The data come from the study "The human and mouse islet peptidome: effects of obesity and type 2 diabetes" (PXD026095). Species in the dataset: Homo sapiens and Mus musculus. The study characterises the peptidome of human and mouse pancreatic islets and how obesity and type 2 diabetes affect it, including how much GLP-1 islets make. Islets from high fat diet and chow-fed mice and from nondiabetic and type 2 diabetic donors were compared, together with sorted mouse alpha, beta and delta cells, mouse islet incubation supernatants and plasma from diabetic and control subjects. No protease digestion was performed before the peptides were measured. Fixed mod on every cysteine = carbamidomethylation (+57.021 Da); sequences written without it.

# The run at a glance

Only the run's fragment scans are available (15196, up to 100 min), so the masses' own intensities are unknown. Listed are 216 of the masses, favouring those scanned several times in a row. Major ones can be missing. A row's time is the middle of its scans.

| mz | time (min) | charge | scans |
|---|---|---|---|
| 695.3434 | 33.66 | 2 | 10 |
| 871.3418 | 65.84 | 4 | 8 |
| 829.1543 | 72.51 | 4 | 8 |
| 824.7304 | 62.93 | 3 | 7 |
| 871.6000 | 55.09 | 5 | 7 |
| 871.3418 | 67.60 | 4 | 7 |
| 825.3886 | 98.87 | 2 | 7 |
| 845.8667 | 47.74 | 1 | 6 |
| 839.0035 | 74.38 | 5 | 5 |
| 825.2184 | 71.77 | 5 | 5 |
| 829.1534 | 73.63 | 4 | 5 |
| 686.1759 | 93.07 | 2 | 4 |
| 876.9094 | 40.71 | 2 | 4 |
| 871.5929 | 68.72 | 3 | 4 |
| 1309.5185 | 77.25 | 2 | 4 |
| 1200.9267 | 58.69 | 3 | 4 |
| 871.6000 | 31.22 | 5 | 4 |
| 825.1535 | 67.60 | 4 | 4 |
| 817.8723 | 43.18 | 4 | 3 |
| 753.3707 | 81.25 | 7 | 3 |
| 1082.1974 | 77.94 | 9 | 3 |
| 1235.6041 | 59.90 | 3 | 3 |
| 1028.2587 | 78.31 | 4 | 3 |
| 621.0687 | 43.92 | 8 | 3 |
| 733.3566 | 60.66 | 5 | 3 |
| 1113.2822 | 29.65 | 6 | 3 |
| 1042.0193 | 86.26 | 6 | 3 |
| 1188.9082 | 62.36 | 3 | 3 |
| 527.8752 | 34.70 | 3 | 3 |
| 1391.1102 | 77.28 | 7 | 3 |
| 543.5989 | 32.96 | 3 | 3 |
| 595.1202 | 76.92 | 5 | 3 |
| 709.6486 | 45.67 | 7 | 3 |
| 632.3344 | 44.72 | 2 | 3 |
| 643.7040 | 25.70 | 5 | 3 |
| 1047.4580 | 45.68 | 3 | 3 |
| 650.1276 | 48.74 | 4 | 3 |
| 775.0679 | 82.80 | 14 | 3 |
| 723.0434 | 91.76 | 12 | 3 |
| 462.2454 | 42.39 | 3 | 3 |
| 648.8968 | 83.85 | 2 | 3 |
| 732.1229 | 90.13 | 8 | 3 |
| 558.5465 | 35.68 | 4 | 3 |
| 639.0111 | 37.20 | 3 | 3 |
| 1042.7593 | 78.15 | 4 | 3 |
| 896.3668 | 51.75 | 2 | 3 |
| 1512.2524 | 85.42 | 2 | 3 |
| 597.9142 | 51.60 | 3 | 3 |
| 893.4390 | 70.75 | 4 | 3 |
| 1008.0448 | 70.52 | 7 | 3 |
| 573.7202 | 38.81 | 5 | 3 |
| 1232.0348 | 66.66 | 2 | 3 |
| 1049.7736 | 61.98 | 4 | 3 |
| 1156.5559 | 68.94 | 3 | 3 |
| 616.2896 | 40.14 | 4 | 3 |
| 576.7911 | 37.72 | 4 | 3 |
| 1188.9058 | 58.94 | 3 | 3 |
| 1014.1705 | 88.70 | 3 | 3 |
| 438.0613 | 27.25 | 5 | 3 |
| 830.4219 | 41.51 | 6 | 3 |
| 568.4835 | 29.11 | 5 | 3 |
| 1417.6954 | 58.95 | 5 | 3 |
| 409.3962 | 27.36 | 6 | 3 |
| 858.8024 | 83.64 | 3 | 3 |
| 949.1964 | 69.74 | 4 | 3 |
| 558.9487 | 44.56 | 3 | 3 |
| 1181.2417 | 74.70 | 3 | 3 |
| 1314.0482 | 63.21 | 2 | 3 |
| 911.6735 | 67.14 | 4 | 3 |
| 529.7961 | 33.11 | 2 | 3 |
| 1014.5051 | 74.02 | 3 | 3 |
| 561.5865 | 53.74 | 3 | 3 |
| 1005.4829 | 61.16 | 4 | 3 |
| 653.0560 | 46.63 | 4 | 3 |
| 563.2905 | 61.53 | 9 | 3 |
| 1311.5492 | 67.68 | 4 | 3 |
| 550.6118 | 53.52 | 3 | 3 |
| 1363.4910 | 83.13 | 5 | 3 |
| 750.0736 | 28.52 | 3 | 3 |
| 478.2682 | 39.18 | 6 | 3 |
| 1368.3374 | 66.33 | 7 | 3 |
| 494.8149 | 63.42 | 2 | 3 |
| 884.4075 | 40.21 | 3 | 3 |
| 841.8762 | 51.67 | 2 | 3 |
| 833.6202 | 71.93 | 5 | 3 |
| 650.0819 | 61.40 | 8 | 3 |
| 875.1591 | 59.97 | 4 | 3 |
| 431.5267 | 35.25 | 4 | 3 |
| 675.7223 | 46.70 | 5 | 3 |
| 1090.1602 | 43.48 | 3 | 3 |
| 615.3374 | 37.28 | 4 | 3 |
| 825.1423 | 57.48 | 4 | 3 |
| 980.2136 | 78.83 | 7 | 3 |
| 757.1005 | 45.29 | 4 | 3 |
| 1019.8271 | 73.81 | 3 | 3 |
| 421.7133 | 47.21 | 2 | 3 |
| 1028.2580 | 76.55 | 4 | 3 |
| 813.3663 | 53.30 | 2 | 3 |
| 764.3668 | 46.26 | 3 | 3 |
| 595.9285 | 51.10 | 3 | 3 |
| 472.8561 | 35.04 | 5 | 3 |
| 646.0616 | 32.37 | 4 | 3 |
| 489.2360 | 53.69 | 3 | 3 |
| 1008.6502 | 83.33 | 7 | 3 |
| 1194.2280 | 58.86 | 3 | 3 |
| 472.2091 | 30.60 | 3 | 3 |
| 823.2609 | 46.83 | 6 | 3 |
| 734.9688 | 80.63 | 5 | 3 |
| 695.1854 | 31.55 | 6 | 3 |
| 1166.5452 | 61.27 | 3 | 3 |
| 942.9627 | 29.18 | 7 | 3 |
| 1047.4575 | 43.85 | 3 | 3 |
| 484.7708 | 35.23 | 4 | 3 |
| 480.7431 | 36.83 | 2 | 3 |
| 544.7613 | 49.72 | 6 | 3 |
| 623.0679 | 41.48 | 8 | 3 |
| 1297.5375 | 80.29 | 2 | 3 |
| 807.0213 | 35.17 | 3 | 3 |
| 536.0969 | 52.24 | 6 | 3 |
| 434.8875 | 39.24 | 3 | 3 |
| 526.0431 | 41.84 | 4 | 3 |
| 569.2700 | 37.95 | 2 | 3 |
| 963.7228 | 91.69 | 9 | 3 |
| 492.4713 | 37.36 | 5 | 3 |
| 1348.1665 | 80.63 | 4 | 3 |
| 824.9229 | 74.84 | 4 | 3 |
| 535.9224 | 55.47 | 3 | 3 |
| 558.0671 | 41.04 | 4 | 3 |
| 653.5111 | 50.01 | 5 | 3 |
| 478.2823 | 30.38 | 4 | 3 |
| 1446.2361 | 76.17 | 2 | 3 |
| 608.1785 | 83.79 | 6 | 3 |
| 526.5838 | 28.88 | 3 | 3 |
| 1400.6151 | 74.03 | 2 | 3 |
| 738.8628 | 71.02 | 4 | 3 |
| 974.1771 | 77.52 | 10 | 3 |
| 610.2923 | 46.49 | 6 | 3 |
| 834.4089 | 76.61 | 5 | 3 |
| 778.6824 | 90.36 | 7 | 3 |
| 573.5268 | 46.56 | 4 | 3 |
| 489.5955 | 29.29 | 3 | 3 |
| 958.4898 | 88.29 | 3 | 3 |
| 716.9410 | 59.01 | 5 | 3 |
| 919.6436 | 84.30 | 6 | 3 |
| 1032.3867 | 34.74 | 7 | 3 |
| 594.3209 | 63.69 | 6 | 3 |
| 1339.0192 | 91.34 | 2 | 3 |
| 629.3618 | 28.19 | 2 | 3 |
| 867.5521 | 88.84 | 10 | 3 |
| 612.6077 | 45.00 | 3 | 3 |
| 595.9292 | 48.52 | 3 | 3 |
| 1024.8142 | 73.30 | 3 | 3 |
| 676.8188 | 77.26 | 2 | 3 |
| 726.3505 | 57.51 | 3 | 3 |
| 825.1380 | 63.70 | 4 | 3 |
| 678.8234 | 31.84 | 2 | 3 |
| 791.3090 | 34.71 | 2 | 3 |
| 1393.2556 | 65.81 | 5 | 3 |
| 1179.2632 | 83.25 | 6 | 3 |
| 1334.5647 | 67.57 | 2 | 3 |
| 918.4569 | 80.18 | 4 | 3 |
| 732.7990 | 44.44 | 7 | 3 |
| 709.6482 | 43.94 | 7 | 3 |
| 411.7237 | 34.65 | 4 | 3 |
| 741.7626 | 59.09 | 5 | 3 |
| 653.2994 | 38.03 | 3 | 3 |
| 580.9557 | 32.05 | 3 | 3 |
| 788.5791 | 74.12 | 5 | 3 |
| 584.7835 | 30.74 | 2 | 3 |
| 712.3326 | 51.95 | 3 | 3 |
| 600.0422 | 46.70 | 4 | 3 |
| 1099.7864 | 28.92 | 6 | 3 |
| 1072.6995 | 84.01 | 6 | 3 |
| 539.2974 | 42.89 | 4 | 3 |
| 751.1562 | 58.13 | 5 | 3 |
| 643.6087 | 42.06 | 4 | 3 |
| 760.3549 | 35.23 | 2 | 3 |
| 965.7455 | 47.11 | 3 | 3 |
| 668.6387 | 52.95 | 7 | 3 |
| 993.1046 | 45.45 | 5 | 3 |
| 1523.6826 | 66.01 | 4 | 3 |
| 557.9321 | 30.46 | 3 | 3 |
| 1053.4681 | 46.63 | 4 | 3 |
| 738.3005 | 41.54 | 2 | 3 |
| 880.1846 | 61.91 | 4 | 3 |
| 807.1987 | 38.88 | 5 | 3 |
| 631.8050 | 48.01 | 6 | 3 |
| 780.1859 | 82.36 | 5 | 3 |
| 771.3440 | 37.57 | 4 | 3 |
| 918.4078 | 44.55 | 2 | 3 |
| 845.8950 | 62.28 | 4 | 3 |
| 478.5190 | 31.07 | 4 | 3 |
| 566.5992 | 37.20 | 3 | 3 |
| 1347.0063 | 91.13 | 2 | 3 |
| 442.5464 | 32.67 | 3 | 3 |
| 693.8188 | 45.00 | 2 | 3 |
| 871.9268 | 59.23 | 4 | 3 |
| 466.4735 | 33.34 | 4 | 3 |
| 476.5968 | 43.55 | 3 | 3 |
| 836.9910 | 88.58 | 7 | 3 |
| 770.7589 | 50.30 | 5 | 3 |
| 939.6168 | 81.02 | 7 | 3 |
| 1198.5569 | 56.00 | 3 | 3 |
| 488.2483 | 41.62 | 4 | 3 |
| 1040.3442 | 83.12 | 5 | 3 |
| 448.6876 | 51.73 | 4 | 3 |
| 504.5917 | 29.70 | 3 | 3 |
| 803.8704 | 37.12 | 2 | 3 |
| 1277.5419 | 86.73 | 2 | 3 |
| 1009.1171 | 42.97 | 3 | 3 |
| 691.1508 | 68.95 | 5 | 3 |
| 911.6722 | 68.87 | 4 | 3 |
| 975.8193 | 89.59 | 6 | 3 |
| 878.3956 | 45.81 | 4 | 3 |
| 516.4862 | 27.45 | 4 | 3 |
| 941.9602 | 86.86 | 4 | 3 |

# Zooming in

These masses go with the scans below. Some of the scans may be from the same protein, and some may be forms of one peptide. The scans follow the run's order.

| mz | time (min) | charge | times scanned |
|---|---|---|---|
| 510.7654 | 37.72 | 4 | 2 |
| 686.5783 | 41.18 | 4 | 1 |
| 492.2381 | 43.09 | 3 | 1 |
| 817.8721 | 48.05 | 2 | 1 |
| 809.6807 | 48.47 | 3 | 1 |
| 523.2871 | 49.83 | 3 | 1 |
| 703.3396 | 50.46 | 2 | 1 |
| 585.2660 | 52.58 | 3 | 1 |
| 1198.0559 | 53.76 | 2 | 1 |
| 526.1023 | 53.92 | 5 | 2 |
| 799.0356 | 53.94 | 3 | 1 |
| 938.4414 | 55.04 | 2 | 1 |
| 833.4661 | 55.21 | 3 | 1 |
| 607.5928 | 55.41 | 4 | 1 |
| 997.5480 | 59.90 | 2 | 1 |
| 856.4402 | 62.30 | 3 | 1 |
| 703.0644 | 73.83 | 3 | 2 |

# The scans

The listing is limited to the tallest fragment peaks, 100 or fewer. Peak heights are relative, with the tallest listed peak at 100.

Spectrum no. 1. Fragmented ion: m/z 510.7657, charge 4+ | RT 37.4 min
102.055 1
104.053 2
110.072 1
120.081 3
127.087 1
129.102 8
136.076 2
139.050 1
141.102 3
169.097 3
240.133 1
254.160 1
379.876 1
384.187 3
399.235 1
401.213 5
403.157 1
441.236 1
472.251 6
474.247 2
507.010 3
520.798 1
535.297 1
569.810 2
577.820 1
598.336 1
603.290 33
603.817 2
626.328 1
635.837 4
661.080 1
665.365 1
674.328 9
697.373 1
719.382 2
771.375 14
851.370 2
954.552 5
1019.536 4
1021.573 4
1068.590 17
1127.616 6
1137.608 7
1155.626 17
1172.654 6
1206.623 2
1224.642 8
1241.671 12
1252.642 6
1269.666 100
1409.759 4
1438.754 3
ID: RLELQRSANSNPAMAPRE
ID confidence: high
Source protein: Somatostatin (SST, P61278, Homo sapiens)
Peak assignments:
102.055 → immonium E
104.053 → immonium M
127.087 → b2-NH3++
141.102 → int PA-CO
169.097 → int PA
254.160 → int PR
384.187 → y3-NH3
399.235 → b3
401.213 → y3
472.251 → y4
603.290 → y5
626.328 → b11-H2O++
674.328 → y6
719.382 → b13++
771.375 → y7
954.552 → b8
1068.590 → b9
1137.608 → b10-H2O
1155.626 → b10
1241.671 → a11
1252.642 → b11-NH3
1269.666 → b11

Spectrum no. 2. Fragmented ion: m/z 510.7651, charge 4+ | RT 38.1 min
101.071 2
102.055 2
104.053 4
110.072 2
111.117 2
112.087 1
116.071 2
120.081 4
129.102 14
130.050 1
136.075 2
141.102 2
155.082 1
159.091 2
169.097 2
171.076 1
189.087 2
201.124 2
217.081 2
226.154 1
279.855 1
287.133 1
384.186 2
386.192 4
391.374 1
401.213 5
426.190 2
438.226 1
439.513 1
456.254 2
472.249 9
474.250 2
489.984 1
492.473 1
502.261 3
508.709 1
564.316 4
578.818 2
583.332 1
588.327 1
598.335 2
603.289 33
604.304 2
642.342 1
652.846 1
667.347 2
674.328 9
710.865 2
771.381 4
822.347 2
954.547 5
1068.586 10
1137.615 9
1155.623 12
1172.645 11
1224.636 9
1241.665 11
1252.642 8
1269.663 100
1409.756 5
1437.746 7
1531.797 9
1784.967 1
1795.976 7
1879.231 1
Same precursor as scan 1. Shared peaks include that scan's b9, b10, b11, y3, y4, y5, y6 and y7.
ID: RLELQRSANSNPAMAPRE
ID confidence: fairly high
Source protein: Somatostatin (SST, P61278, Homo sapiens)
Peak assignments:
101.071 → immonium Q
102.055 → immonium E
104.053 → immonium M
112.087 → immonium R-NH3
130.050 → y1-H2O
141.102 → int PA-CO
169.097 → int PA
287.133 → y2-NH3
384.186 → y3-NH3
386.192 → y7++
401.213 → y3
472.249 → y4
603.289 → y5
674.328 → y6
710.865 → b13-NH3++
771.381 → y7
954.547 → b8
1068.586 → b9
1137.615 → b10-H2O
1155.623 → b10
1241.665 → a11
1252.642 → b11-NH3
1269.663 → b11
1409.756 → a13
1437.746 → b13

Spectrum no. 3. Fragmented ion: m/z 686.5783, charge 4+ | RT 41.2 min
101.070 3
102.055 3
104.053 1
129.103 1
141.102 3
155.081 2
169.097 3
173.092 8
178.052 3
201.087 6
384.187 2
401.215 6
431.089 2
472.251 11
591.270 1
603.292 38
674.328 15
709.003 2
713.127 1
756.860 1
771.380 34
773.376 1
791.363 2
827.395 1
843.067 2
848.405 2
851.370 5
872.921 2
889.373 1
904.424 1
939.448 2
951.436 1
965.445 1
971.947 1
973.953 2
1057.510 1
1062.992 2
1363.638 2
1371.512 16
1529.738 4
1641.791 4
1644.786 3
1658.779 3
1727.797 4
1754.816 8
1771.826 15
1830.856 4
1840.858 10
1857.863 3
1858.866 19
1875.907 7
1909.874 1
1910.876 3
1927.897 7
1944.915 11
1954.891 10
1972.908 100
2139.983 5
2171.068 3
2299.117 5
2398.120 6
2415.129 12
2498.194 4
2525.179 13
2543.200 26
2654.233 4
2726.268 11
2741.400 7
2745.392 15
Relative to scan 1, the neutral mass is about 703.25 Da heavier. Recurring here: that scan's y3, y4, y5, y6 and y7. Shifted by that mass: that scan's b9 to 1771.826 (b15 here), b10 to 1858.866 (b16 here), b11 to 1972.908 (b17 here).
ID: AEQDEMRLELQRSANSNPAMAPRE
ID confidence: fairly high
Source protein: Somatostatin (SST, P61278, Homo sapiens)
Peak assignments:
101.070 → immonium Q
102.055 → immonium E
104.053 → immonium M
141.102 → int PA-CO
169.097 → int PA
173.092 → a2
201.087 → b2
384.187 → y3-NH3
401.215 → y3
472.251 → y4
603.292 → y5
674.328 → y6
771.380 → y7
848.405 → y22+++
1754.816 → b15-NH3
1771.826 → b15
1840.858 → b16-H2O
1858.866 → b16
1944.915 → a17
1954.891 → b17-H2O
1972.908 → b17
2171.068 → y19
2398.120 → y21-NH3
2415.129 → y21
2525.179 → y22-H2O
2543.200 → y22
2654.233 → y23-H2O

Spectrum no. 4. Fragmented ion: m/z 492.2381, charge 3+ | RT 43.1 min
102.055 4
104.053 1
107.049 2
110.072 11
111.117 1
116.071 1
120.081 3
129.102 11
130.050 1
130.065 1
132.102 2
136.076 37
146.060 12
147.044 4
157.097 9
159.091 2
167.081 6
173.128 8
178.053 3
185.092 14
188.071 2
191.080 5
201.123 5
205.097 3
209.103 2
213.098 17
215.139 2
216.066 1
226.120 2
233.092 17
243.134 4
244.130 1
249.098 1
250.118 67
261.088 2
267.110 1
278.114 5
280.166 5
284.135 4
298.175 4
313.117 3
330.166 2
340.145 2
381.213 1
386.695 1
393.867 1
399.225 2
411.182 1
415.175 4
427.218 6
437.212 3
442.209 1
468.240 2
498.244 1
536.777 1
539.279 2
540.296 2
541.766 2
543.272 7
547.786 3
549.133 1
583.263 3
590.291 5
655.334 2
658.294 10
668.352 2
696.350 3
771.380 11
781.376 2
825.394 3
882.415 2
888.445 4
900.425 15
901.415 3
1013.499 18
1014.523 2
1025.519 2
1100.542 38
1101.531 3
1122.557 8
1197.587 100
ID: NYPSLELDKMAHG
ID confidence: high
Source protein: Secretogranin-1 (CHGB, P05060, Homo sapiens)
Peak assignments:
102.055 → immonium E
104.053 → immonium M
110.072 → immonium H
136.076 → immonium Y
157.097 → int PS-CO
167.081 → int PS-H2O
173.128 → int SL-CO
185.092 → int PS
201.123 → int SL
209.103 → int AH
213.098 → y2
215.139 → int LE-CO
243.134 → int LE
244.130 → int DK
250.118 → a2
261.088 → b2-NH3
278.114 → b2
280.166 → int PSL-H2O
284.135 → y3
298.175 → int PSL
330.166 → int SLE
340.145 → int MAH
415.175 → y4
427.218 → int PSLE
442.209 → y8-NH3++
468.240 → int KMAH
498.244 → y9-H2O++
541.766 → y10-H2O++
543.272 → y5
590.291 → y11-H2O++
658.294 → y6
771.380 → y7
882.415 → y8-H2O
900.425 → y8
1013.499 → y9
1100.542 → y10
1197.587 → y11

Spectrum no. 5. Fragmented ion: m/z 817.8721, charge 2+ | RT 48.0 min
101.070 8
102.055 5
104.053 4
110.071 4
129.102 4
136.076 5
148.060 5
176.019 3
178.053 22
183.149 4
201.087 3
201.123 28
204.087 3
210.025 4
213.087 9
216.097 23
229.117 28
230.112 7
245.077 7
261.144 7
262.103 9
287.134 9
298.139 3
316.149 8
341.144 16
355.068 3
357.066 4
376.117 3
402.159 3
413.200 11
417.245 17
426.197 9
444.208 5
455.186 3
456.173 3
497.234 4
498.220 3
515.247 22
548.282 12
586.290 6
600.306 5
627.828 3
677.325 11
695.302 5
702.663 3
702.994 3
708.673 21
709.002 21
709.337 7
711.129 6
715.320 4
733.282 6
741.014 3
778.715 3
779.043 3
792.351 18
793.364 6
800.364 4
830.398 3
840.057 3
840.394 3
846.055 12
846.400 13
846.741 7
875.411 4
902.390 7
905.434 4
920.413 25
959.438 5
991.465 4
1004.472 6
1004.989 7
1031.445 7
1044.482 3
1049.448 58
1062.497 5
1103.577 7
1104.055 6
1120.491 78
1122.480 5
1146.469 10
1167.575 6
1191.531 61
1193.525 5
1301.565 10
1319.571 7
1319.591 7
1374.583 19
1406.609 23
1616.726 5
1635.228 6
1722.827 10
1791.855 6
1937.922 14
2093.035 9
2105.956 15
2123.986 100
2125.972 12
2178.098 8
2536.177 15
ID: DLSQAAEQDEMRLE
ID confidence: high
Source protein: Somatostatin (SST, P61278, Homo sapiens)
Peak assignments:
101.070 → immonium Q
102.055 → immonium E
104.053 → immonium M
148.060 → y1
201.087 → int AE
201.123 → a2
216.097 → int SQ
229.117 → b2
245.077 → int DE
261.144 → y2
287.134 → int SQA
298.139 → b3-H2O
316.149 → b3
376.117 → int DEM
417.245 → y3
426.197 → b4-H2O
444.208 → b4
497.234 → b5-H2O
498.220 → b5-NH3
515.247 → b5
548.282 → y4
586.290 → b6
677.325 → y5
695.302 → y12-NH3++
715.320 → b7
792.351 → y6
902.390 → y7-H2O
920.413 → y7
1031.445 → y8-H2O
1049.448 → y8
1120.491 → y9
1191.531 → y10
1301.565 → y11-H2O
1319.591 → y11
1374.583 → b12
1406.609 → y12

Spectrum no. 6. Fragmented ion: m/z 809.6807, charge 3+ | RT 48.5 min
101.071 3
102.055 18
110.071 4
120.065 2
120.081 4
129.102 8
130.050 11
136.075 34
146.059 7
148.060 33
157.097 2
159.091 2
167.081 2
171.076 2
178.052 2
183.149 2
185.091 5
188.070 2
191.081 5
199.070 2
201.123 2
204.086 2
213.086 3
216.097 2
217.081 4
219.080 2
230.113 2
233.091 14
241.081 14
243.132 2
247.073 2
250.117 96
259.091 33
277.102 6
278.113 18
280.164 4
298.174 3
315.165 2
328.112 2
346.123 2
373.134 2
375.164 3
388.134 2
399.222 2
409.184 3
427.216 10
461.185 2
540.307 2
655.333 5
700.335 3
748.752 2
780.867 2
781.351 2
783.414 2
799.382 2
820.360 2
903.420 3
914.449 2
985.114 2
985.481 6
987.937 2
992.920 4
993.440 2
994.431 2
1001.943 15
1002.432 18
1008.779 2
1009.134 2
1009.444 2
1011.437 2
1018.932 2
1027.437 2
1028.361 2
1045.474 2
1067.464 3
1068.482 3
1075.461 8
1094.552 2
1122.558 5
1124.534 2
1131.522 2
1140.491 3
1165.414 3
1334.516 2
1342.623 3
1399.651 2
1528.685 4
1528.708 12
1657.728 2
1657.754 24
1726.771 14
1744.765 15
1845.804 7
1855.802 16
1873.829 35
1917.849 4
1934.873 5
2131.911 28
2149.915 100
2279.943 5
Relative to scan 4, this peptide measures about 952.33 Da heavier. Shared peaks include scan 4's b2. Shifted by that mass: that scan's y2 to 1165.414 (y10 here), y11 to 2149.915 (y19 here).
ID: NYPSLELDKMAHGYGEESEEE
ID confidence: fairly high
Source protein: Secretogranin-1 (CHGB, P05060, Homo sapiens)
Peak assignments:
102.055 → immonium E
110.071 → immonium H
130.050 → y1-H2O
136.075 → immonium Y
148.060 → y1
157.097 → int PS-CO
167.081 → int PS-H2O
185.091 → int PS
199.070 → int ES-H2O
201.123 → int SL
217.081 → int ES
243.132 → int LE
250.117 → a2
259.091 → y2-H2O
277.102 → y2
278.113 → b2
280.164 → int PSL-H2O
298.174 → int PSL
328.112 → int EES-H2O
346.123 → int EES
375.164 → b3
388.134 → y3-H2O
427.216 → int PSLE
700.335 → b12++
903.420 → b16++
1002.432 → b18-H2O++
1011.437 → b18++
1028.361 → y9
1067.464 → b19-NH3++
1075.461 → y19++
1140.491 → b20++
1165.414 → y10
1399.651 → b12
1917.849 → b17-NH3
1934.873 → b17
2131.911 → y19-H2O
2149.915 → y19
2279.943 → b20

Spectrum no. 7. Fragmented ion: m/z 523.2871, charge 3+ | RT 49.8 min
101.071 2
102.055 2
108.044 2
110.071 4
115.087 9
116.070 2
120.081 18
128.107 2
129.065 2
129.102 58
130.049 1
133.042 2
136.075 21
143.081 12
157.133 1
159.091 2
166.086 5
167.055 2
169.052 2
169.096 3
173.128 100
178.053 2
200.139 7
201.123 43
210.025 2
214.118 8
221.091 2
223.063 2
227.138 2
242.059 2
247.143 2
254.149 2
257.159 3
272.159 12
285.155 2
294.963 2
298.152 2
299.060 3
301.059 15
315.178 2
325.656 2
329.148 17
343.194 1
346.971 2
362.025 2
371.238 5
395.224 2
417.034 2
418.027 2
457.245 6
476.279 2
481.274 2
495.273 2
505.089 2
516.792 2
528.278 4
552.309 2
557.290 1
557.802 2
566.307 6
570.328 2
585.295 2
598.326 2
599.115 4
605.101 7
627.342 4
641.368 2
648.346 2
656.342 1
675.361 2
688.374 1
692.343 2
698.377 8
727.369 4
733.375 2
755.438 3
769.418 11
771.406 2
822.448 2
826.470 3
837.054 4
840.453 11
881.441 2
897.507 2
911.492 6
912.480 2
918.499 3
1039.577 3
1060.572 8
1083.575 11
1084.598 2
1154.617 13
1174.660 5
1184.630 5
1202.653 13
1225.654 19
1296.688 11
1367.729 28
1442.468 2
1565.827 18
ID: SLAAAAGKQELAKYF
ID confidence: high
Source protein: Somatostatin (SST, P61278, Homo sapiens)
Peak assignments:
101.071 → immonium Q
102.055 → immonium E
115.087 → int AA-CO
120.081 → immonium F
129.065 → int AG
136.075 → immonium Y
143.081 → int AA
166.086 → y1
173.128 → a2
200.139 → int AK
201.123 → b2
214.118 → int AAA
254.149 → b3-H2O
257.159 → int KQ
272.159 → b3
285.155 → int AAAA
329.148 → y2
343.194 → b4
457.245 → y3
528.278 → y4
641.368 → y5
675.361 → y13-H2O++
881.441 → y7-NH3
1083.575 → y9
1154.617 → y10
1225.654 → y11
1296.688 → y12
1367.729 → y13

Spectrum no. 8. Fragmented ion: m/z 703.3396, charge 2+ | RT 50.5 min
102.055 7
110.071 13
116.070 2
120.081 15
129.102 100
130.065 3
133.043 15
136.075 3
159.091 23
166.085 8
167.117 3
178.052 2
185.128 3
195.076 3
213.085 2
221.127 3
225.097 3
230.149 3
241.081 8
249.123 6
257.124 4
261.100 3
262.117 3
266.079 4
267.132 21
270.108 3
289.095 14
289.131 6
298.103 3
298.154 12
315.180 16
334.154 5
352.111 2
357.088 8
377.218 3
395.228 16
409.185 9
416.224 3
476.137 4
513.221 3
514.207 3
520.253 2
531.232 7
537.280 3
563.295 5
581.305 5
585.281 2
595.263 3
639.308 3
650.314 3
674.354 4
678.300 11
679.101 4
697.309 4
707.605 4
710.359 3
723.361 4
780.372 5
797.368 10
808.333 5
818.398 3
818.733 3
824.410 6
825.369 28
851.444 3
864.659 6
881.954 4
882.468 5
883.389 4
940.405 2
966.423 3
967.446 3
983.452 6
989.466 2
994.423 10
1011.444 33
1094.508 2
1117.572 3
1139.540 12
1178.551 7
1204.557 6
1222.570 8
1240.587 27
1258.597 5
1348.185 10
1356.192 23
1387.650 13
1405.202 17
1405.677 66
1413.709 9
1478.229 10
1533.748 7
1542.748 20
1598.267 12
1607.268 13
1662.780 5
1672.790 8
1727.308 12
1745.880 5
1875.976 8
ID: AGCKNFFWKTF
ID confidence: high
Source protein: Somatostatin (SST, P61278, Homo sapiens)
Peak assignments:
120.081 → immonium F
133.043 → immonium C(cam)
159.091 → immonium W
166.085 → y1
249.123 → y2-H2O
261.100 → a3
267.132 → y2
289.095 → b3
377.218 → y3-H2O
395.228 → y3
409.185 → int NFF
416.224 → int WKT
513.221 → b5-H2O
514.207 → b5-NH3
531.232 → b5
537.280 → int KNFF
563.295 → y4-H2O
581.305 → y4
595.263 → int NFFW
639.308 → y9++
678.300 → b6
710.359 → y5-H2O
797.368 → a7
825.369 → b7
983.452 → a8
994.423 → b8-NH3
1011.444 → b8
1117.572 → y8
1139.540 → b9
1222.570 → b10-H2O
1240.587 → b10

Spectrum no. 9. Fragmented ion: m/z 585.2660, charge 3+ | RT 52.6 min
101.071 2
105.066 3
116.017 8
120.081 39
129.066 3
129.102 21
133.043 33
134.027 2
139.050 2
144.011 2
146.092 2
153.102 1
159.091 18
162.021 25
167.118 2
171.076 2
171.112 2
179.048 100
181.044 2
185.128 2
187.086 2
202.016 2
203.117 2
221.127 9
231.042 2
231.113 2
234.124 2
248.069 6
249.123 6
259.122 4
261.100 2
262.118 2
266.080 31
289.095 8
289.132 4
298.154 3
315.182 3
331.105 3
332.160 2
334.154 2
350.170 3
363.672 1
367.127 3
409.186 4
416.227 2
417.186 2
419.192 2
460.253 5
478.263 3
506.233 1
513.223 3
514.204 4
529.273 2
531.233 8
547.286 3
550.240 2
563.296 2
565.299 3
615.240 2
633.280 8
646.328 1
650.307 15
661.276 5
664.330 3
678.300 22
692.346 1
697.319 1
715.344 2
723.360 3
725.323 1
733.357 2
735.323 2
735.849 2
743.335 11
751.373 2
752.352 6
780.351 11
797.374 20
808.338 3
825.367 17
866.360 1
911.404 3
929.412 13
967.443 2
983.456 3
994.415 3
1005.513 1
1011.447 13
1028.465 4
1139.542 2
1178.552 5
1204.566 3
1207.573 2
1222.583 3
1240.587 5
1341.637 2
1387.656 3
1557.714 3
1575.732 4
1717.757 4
Compared with scan 8, this peptide measures about 348.11 Da heavier. Recurring here: scan 8's b3, b5, b6, b7, b8, b9 and b10. Shifted by that mass: scan 8's y2 to 615.240 (y5 here), y3 to 743.335 (y6 here), y4 to 929.412 (y7 here).
ID: AGCKNFFWKTFTSC
ID confidence: high
Source protein: Somatostatin (SST, P61278, Homo sapiens)
Peak assignments:
101.071 → a2
120.081 → immonium F
129.066 → b2
133.043 → immonium C(cam)
159.091 → immonium W
179.048 → y1
221.127 → int TF-CO
231.113 → int TF-H2O
234.124 → int NF-CO
248.069 → y2-H2O
249.123 → int TF
261.100 → a3
262.118 → int NF
266.080 → y2
289.095 → b3
289.132 → int CK
315.182 → int WK
332.160 → int TFT-H2O
334.154 → int FW
350.170 → int TFT
367.127 → y3
409.186 → int NFF
416.227 → int WKT
417.186 → b4
478.263 → int KTFT
506.233 → b8++
513.223 → b5-H2O
531.233 → b5
550.240 → int CKNF
563.296 → int FWKT
615.240 → y5
650.307 → a6
661.276 → b6-NH3
678.300 → b6
725.323 → y6-H2O
735.849 → b12-H2O++
743.335 → y6
797.374 → a7
808.338 → b7-NH3
825.367 → b7
911.404 → y7-H2O
929.412 → y7
983.456 → a8
994.415 → b8-NH3
1011.447 → b8
1139.542 → b9
1222.583 → b10-H2O
1240.587 → b10
1387.656 → b11
1557.714 → b13-H2O
1575.732 → b13

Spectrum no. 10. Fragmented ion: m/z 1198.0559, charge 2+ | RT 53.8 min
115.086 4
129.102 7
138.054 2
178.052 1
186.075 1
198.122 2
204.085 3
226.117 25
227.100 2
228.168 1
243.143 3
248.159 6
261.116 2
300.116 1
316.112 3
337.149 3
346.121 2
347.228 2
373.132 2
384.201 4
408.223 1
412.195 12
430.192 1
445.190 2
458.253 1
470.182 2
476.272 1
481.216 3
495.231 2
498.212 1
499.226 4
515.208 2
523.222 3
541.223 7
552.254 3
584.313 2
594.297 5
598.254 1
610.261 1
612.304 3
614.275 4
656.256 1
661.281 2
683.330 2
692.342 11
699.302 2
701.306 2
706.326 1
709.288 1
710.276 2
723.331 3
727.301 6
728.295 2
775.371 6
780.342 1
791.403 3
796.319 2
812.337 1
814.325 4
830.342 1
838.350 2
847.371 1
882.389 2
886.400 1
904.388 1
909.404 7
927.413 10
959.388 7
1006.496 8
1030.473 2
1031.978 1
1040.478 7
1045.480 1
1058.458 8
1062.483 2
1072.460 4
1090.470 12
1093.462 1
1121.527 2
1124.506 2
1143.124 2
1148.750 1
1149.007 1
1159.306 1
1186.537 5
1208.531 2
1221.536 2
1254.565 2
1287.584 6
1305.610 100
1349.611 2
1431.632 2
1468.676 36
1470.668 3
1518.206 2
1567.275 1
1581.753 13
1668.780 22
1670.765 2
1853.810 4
ID: ADEPQWSLYPSDSQVSEEVKT
ID confidence: high
Source protein: Secretogranin-1 (CHGB, P05060, Homo sapiens)
Peak assignments:
198.122 → int PQ-CO
226.117 → int PQ
227.100 → int EP
228.168 → int VK
248.159 → y2
300.116 → int PSD
316.112 → b3
346.121 → int SEE
347.228 → y3
412.195 → int PQW
430.192 → int DSQV
445.190 → int VSEE
458.253 → y4-H2O
470.182 → int DEPQ
476.272 → y4
499.226 → int PQWS
515.208 → int PSDSQ
541.223 → b5
552.254 → y10-H2O++
614.275 → int PSDSQV
692.342 → y6
699.302 → a6
709.288 → b6-H2O
710.276 → b6-NH3
727.301 → b6
775.371 → int PQWSLY
791.403 → y7
796.319 → b7-H2O
814.325 → b7
909.404 → b8-H2O
927.413 → b8
1006.496 → y9
1031.978 → y18-NH3++
1040.478 → y18++
1062.483 → a9
1072.460 → b9-H2O
1090.470 → b9
1121.527 → y10
1287.584 → y12-H2O
1305.610 → y12
1468.676 → y13
1581.753 → y14
1668.780 → y15

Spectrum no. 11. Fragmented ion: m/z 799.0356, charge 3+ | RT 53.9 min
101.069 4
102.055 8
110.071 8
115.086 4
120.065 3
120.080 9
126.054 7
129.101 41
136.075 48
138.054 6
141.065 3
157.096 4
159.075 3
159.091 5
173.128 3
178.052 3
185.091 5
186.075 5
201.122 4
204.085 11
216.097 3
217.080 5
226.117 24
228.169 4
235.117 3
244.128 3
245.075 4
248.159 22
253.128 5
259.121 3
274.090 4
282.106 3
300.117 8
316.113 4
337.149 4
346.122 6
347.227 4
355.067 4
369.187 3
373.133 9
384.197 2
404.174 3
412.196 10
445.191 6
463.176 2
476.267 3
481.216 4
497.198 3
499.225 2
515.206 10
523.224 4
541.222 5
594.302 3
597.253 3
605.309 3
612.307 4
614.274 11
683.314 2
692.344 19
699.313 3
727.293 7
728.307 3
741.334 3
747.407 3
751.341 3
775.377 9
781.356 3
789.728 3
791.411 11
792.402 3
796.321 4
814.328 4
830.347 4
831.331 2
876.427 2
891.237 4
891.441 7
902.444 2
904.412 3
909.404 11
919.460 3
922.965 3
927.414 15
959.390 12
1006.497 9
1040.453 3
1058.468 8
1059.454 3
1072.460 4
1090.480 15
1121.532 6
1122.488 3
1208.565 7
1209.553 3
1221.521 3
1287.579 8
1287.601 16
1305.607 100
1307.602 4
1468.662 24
The same neutral mass as scan 10, at another charge and at about the same time. Recurring here: that scan's y3, y4, y6, y7, y9, y10, y12 and y13.
ID: ADEPQWSLYPSDSQVSEEVKT
ID confidence: high
Source protein: Secretogranin-1 (CHGB, P05060, Homo sapiens)
Peak assignments:
101.069 → immonium Q
102.055 → y1-H2O
120.065 → y1
136.075 → immonium Y
157.096 → int PS-CO
159.075 → a2
159.091 → immonium W
173.128 → int SL-CO
185.091 → int PS
201.122 → int SL
216.097 → int SQ
217.080 → int SE
226.117 → int PQ
228.169 → int VK
245.075 → int DE
248.159 → y2
282.106 → int PSD-H2O
300.117 → int PSD
316.113 → b3
346.122 → int SEE
347.227 → y3
412.196 → int PQW
445.191 → int VSEE
463.176 → int YPSD
476.267 → y4
499.225 → int PQWS
515.206 → int PSDSQ
541.222 → b5
605.309 → y5
612.307 → int PQWSL
614.274 → int PSDSQV
692.344 → y6
727.293 → b6
775.377 → int PQWSLY
791.411 → y7
796.321 → b7-H2O
814.328 → b7
902.444 → y8-NH3
909.404 → b8-H2O
919.460 → y8
927.414 → b8
1006.497 → y9
1072.460 → b9-H2O
1090.480 → b9
1121.532 → y10
1208.565 → y11
1287.601 → y12-H2O
1305.607 → y12
1468.662 → y13

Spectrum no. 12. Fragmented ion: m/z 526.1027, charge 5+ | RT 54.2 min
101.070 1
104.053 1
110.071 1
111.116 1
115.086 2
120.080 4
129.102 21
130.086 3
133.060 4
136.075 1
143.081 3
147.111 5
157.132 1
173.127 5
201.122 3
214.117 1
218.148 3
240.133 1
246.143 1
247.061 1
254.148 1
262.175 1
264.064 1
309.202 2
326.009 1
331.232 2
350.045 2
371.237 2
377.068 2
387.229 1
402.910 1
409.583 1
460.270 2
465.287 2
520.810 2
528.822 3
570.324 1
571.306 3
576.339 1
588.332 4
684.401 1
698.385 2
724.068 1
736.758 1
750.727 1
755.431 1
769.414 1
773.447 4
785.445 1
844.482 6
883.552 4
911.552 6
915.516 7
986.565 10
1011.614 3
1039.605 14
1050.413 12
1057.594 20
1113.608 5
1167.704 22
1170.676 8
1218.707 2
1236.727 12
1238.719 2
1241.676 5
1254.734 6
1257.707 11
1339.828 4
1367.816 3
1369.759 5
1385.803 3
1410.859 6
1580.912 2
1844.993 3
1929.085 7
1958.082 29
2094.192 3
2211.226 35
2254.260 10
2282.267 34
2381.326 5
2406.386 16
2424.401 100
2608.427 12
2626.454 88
ID: SDPRLRQFLQKSLAAAAGKQELAK
ID confidence: high
Source protein: Somatostatin (SST, P61278, Homo sapiens)
Peak assignments:
101.070 → immonium Q
120.080 → immonium F
129.102 → y1-H2O
130.086 → y1-NH3
147.111 → y1
201.122 → y2-NH3
214.117 → int AAA
218.148 → y2
331.232 → y3
387.229 → y7++
460.270 → y4
570.324 → y5-H2O
571.306 → y5-NH3
588.332 → y5
684.401 → y14-H2O++
755.431 → y7-H2O
773.447 → y7
785.445 → b13++
844.482 → y8
915.516 → y9
986.565 → y10
1057.594 → y11
1113.608 → b9
1170.676 → y12
1241.676 → b10
1257.707 → y13
1369.759 → b11
1385.803 → y14
2406.386 → y22-H2O
2424.401 → y22
2626.454 → prec

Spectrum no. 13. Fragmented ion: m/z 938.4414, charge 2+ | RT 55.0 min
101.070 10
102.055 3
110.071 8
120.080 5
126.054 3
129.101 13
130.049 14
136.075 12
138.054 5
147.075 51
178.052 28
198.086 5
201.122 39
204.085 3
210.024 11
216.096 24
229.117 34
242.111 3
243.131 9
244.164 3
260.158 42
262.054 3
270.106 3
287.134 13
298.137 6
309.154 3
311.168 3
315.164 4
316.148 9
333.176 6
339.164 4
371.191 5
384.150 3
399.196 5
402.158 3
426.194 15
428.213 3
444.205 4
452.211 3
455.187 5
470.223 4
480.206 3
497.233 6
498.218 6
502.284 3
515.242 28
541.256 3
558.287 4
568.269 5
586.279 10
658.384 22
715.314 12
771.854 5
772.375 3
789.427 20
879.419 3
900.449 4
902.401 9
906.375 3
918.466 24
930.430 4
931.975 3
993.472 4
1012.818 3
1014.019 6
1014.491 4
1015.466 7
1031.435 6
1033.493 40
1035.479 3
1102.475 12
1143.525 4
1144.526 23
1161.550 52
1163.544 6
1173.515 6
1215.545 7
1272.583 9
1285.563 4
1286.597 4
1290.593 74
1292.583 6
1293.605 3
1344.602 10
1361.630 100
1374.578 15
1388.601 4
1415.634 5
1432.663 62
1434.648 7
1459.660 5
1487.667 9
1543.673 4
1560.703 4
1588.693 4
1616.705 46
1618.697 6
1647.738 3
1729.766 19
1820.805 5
Relative to scan 5, this peptide measures about 241.14 Da heavier. Shared peaks include scan 5's b2, b3, b4, b5, b6, b7 and b12. Shifted by that mass: that scan's y2 to 502.284 (y4 here), y3 to 658.384 (y5 here), y4 to 789.427 (y6 here), y5 to 918.466 (y7 here), y6 to 1033.493 (y8 here).
ID: DLSQAAEQDEMRLELQ
ID confidence: high
Source protein: Somatostatin (SST, P61278, Homo sapiens)
Peak assignments:
101.070 → immonium Q
102.055 → immonium E
130.049 → y1-NH3
147.075 → y1
198.086 → int SQ-H2O
201.122 → a2
216.096 → int SQ
229.117 → b2
243.131 → y2-NH3
260.158 → y2
287.134 → int SQA
298.137 → b3-H2O
316.148 → b3
371.191 → y3-H2O
426.194 → b4-H2O
444.205 → b4
497.233 → b5-H2O
498.218 → b5-NH3
502.284 → y4
515.242 → b5
558.287 → a6
568.269 → b6-H2O
586.279 → b6
658.384 → y5
715.314 → b7
771.854 → y13-H2O++
789.427 → y6
900.449 → y7-H2O
918.466 → y7
1033.493 → y8
1143.525 → y9-H2O
1144.526 → y9-NH3
1161.550 → y9
1272.583 → y10-H2O
1290.593 → y10
1344.602 → y11-NH3
1361.630 → y11
1374.578 → b12
1415.634 → y12-NH3
1432.663 → y12
1487.667 → b13
1616.705 → b14
1647.738 → y14

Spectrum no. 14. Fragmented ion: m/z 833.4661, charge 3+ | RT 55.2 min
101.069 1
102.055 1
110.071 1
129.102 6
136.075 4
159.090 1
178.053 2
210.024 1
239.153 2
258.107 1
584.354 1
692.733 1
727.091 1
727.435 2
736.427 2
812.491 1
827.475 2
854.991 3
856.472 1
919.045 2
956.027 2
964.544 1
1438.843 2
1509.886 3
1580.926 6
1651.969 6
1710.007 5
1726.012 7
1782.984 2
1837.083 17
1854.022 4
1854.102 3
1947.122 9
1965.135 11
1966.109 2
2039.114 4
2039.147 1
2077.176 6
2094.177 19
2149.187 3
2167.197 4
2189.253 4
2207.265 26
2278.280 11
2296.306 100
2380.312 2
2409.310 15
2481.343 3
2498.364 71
ID: SDPRLRQFLQKSLAAAAGKQELA
ID confidence: fairly high
Source protein: Somatostatin (SST, P61278, Homo sapiens)
Peak assignments:
101.069 → immonium Q
102.055 → immonium E
856.472 → b15++
956.027 → b18++
1782.984 → b16
1854.022 → b17
2039.147 → b19
2149.187 → b20-H2O
2167.197 → b20
2278.280 → y21-H2O
2296.306 → y21
2409.310 → b22
2498.364 → prec

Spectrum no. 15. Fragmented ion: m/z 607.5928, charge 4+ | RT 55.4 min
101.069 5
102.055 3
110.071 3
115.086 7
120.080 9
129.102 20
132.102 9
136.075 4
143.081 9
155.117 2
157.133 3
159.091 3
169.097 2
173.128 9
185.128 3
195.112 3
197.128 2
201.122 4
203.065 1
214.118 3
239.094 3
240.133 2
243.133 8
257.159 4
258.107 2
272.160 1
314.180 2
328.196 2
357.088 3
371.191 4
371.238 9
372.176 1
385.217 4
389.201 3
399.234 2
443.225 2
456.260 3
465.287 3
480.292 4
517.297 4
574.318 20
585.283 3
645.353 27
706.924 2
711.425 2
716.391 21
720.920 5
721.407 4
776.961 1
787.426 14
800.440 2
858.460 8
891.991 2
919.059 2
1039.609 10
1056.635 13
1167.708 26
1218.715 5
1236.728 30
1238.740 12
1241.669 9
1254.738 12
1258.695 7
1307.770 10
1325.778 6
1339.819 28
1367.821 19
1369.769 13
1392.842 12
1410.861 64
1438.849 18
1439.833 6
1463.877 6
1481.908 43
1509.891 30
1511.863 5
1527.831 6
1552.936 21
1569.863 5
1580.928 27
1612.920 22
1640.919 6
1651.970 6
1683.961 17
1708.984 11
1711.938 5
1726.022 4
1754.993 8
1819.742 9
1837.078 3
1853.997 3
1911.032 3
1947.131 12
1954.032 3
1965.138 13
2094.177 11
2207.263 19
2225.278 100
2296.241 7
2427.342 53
Relative to scan 12, the neutral mass is about 199.14 Da lighter. Shared peaks include that scan's b10 and b11. Shifted by that mass: that scan's y3 to 132.102 (y1 here), y5 to 389.201 (y3 here), y7 to 574.318 (y5 here), y8 to 645.353 (y6 here), y9 to 716.391 (y7 here).
ID: SDPRLRQFLQKSLAAAAGKQEL
ID confidence: high
Source protein: Somatostatin (SST, P61278, Homo sapiens)
Peak assignments:
101.069 → immonium Q
102.055 → immonium E
120.080 → immonium F
132.102 → y1
203.065 → b2
214.118 → int AAA
243.133 → y2-H2O
257.159 → int AGK
272.160 → int SLA
314.180 → y6-H2O++
328.196 → int AAGK
371.191 → y3-H2O
372.176 → y3-NH3
385.217 → y8-H2O++
389.201 → y3
443.225 → int GKQE
517.297 → y4
574.318 → y5
645.353 → y6
716.391 → y7
787.426 → y8
858.460 → y9
891.991 → b16++
1241.669 → b10
1369.769 → b11
1569.863 → b13
1612.920 → a14
1640.919 → b14
1683.961 → a15
1711.938 → b15
1911.032 → b18
2207.263 → y20-H2O
2225.278 → y20
2296.241 → b21
2427.342 → prec

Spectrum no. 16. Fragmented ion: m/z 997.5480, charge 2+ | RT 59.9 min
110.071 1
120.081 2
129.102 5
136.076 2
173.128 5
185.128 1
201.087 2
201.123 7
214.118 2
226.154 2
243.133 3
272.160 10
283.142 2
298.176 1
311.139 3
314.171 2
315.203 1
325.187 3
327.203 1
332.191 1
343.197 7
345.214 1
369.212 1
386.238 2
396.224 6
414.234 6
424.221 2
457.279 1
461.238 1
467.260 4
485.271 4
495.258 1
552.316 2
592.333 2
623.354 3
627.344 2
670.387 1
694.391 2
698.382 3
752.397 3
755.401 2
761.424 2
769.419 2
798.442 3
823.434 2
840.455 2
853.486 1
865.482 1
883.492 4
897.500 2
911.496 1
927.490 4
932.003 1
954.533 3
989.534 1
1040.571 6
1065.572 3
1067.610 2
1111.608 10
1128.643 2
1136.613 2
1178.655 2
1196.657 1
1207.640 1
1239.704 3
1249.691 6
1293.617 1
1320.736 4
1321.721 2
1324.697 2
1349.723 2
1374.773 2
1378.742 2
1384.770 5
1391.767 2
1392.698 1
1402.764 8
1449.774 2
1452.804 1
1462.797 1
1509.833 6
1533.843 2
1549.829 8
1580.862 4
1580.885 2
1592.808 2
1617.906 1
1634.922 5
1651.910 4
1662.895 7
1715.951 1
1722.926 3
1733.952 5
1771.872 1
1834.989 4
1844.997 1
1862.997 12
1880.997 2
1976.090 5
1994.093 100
Against scan 7, this peptide measures about 426.24 Da heavier. Recurring here: that scan's b2, b3 and b4. Moved by the same mass: that scan's y1 to 592.333 (y5 here), y2 to 755.401 (y6 here), y3 to 883.492 (y7 here), y4 to 954.533 (y8 here), y5 to 1067.610 (y9 here).
ID: SLAAAAGKQELAKYFLAEL
ID confidence: high
Source protein: Somatostatin (SST, P61278, Homo sapiens)
Peak assignments:
120.081 → immonium F
136.076 → immonium Y
173.128 → a2
185.128 → int LA
201.087 → int AE
201.123 → b2
214.118 → int AAA
243.133 → y2-H2O
272.160 → b3
283.142 → int YF-CO
311.139 → int YF
314.171 → y3-H2O
315.203 → a4
325.187 → b4-H2O
327.203 → int LAAA
343.197 → b4
386.238 → a5
396.224 → b5-H2O
414.234 → b5
424.221 → int YFL
457.279 → a6
461.238 → int FLAE
467.260 → b6-H2O
485.271 → b6
495.258 → int YFLA
552.316 → int KYFL
592.333 → y5
670.387 → b8
755.401 → y6
798.442 → b9
865.482 → y7-H2O
883.492 → y7
897.500 → y17++
927.490 → b10
932.003 → b18++
954.533 → y8
1040.571 → b11
1067.610 → y9
1111.608 → b12
1178.655 → y10-H2O
1196.657 → y10
1239.704 → b13
1374.773 → a14
1402.764 → b14
1452.804 → y12
1509.833 → y13
1549.829 → b15
1580.862 → y14
1651.910 → y15
1715.951 → b17-H2O
1722.926 → y16
1733.952 → b17
1844.997 → b18-H2O
1862.997 → b18
1994.093 → prec

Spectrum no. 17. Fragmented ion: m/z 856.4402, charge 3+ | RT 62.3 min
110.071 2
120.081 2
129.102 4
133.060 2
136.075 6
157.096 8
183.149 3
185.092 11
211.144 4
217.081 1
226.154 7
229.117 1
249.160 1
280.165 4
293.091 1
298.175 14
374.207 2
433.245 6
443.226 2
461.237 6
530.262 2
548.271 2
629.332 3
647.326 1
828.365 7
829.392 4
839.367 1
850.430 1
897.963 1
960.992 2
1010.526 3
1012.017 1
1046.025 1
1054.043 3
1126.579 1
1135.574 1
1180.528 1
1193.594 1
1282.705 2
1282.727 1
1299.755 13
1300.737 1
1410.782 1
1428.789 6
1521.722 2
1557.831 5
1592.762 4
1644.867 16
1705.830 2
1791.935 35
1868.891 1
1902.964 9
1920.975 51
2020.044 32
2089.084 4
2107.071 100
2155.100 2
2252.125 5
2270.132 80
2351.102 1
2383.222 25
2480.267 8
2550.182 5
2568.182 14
ID: SPLYSVEFSEEPFGVIVRRQLD
ID confidence: high
Source protein: Lysosomal alpha-glucosidase (GAA, P10253, Homo sapiens)
Peak assignments:
120.081 → immonium F
136.075 → immonium Y
157.096 → a2
183.149 → int PL-CO
185.092 → b2
211.144 → int PL
217.081 → int SE
229.117 → y2-H2O
280.165 → b3-H2O
298.175 → b3
374.207 → int PLY
433.245 → a4
443.226 → b4-H2O
461.237 → b4
530.262 → b5-H2O
548.271 → b5
629.332 → b6-H2O
850.430 → prec-H2O+++
960.992 → y16++
1010.526 → y17++
1054.043 → y18++
1135.574 → y19++
1282.727 → y11-NH3
1299.755 → y11
1410.782 → y12-H2O
1428.789 → y12
1557.831 → y13
1644.867 → y14
1791.935 → y15
1902.964 → y16-H2O
1920.975 → y16
2020.044 → y17
2107.071 → y18
2252.125 → y19-H2O
2270.132 → y19
2383.222 → y20
2480.267 → y21

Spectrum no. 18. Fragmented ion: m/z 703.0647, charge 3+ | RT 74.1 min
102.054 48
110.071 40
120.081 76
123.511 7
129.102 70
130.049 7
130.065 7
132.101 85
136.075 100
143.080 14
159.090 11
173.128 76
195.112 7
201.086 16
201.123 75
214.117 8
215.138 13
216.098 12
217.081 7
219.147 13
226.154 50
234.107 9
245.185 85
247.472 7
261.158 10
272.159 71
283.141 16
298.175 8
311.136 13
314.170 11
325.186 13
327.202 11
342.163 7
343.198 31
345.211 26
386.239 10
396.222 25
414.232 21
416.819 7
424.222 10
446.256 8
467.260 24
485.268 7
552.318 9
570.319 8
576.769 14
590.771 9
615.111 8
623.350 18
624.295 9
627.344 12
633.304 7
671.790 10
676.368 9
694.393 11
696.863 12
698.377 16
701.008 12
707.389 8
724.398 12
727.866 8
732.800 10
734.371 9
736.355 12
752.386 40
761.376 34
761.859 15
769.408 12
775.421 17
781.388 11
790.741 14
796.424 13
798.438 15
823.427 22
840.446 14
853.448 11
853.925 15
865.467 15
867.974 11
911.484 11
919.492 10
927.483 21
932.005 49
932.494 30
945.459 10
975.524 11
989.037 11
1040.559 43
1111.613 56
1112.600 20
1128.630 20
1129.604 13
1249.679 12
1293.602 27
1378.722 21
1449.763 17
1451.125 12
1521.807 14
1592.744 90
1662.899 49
Compared with scan 16, the neutral mass is about 113.09 Da heavier. Shared peaks include scan 16's b4, b5, b6, b9, b10, b11, b12 and b18++. Shifted by that mass: scan 16's b15 to 1662.899 (b16 here).
ID: SLAAAAGKQELAKYFLAELL
ID confidence: high
Source protein: Somatostatin (SST, P61278, Homo sapiens)
Peak assignments:
102.054 → immonium E
120.081 → immonium F
132.101 → y1
136.075 → immonium Y
143.080 → int AA
173.128 → a2
201.086 → int AE
201.123 → b2
214.117 → int AAA
245.185 → y2
261.158 → int FL
272.159 → b3
283.141 → int YF-CO
311.136 → int YF
314.170 → int ELA
325.186 → b4-H2O
327.202 → int LAAA
343.198 → b4
386.239 → a5
396.222 → b5-H2O
414.232 → b5
424.222 → int YFL
467.260 → b6-H2O
485.268 → b6
552.318 → int KYFL
775.421 → b15++
798.438 → b9
927.483 → b10
932.005 → b18++
1040.559 → b11
1111.613 → b12
1662.899 → b16

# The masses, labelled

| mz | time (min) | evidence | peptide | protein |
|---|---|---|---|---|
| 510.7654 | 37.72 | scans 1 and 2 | RLELQRSANSNPAMAPRE | SST |
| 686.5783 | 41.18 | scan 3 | AEQDEMRLELQRSANSNPAMAPRE | SST |
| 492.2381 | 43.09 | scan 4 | NYPSLELDKMAHG | CHGB |
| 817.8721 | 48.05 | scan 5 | DLSQAAEQDEMRLE | SST |
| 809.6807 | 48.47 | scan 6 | NYPSLELDKMAHGYGEESEEE | CHGB |
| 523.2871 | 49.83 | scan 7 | SLAAAAGKQELAKYF | SST |
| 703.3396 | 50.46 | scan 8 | AGCKNFFWKTF | SST |
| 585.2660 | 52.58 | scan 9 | AGCKNFFWKTFTSC | SST |
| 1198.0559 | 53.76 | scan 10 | ADEPQWSLYPSDSQVSEEVKT | CHGB |
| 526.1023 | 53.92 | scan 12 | SDPRLRQFLQKSLAAAAGKQELAK | SST |
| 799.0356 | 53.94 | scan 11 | ADEPQWSLYPSDSQVSEEVKT | CHGB |
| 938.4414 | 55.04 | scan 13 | DLSQAAEQDEMRLELQ | SST |
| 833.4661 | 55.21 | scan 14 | SDPRLRQFLQKSLAAAAGKQELA | SST |
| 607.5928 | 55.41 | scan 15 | SDPRLRQFLQKSLAAAAGKQEL | SST |
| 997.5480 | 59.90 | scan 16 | SLAAAAGKQELAKYFLAEL | SST |
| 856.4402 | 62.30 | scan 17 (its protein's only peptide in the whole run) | SPLYSVEFSEEPFGVIVRRQLD | GAA (rests on one peptide) |
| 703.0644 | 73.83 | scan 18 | SLAAAAGKQELAKYFLAELL | SST |

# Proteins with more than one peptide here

- Scans 1, 2, 3, 5, 7, 8, 9, 12, 13, 14, 15, 16 and 18: 12 peptides of Somatostatin (SST, P61278, Homo sapiens). These scans cover residues 27-57, 72-100 and 103-116 of its 116 residues.
- Scans 4, 6, 10 and 11: 3 peptides of Secretogranin-1 (CHGB, P05060, Homo sapiens). These scans cover residues 134-154 and 388-408 of its 677 residues.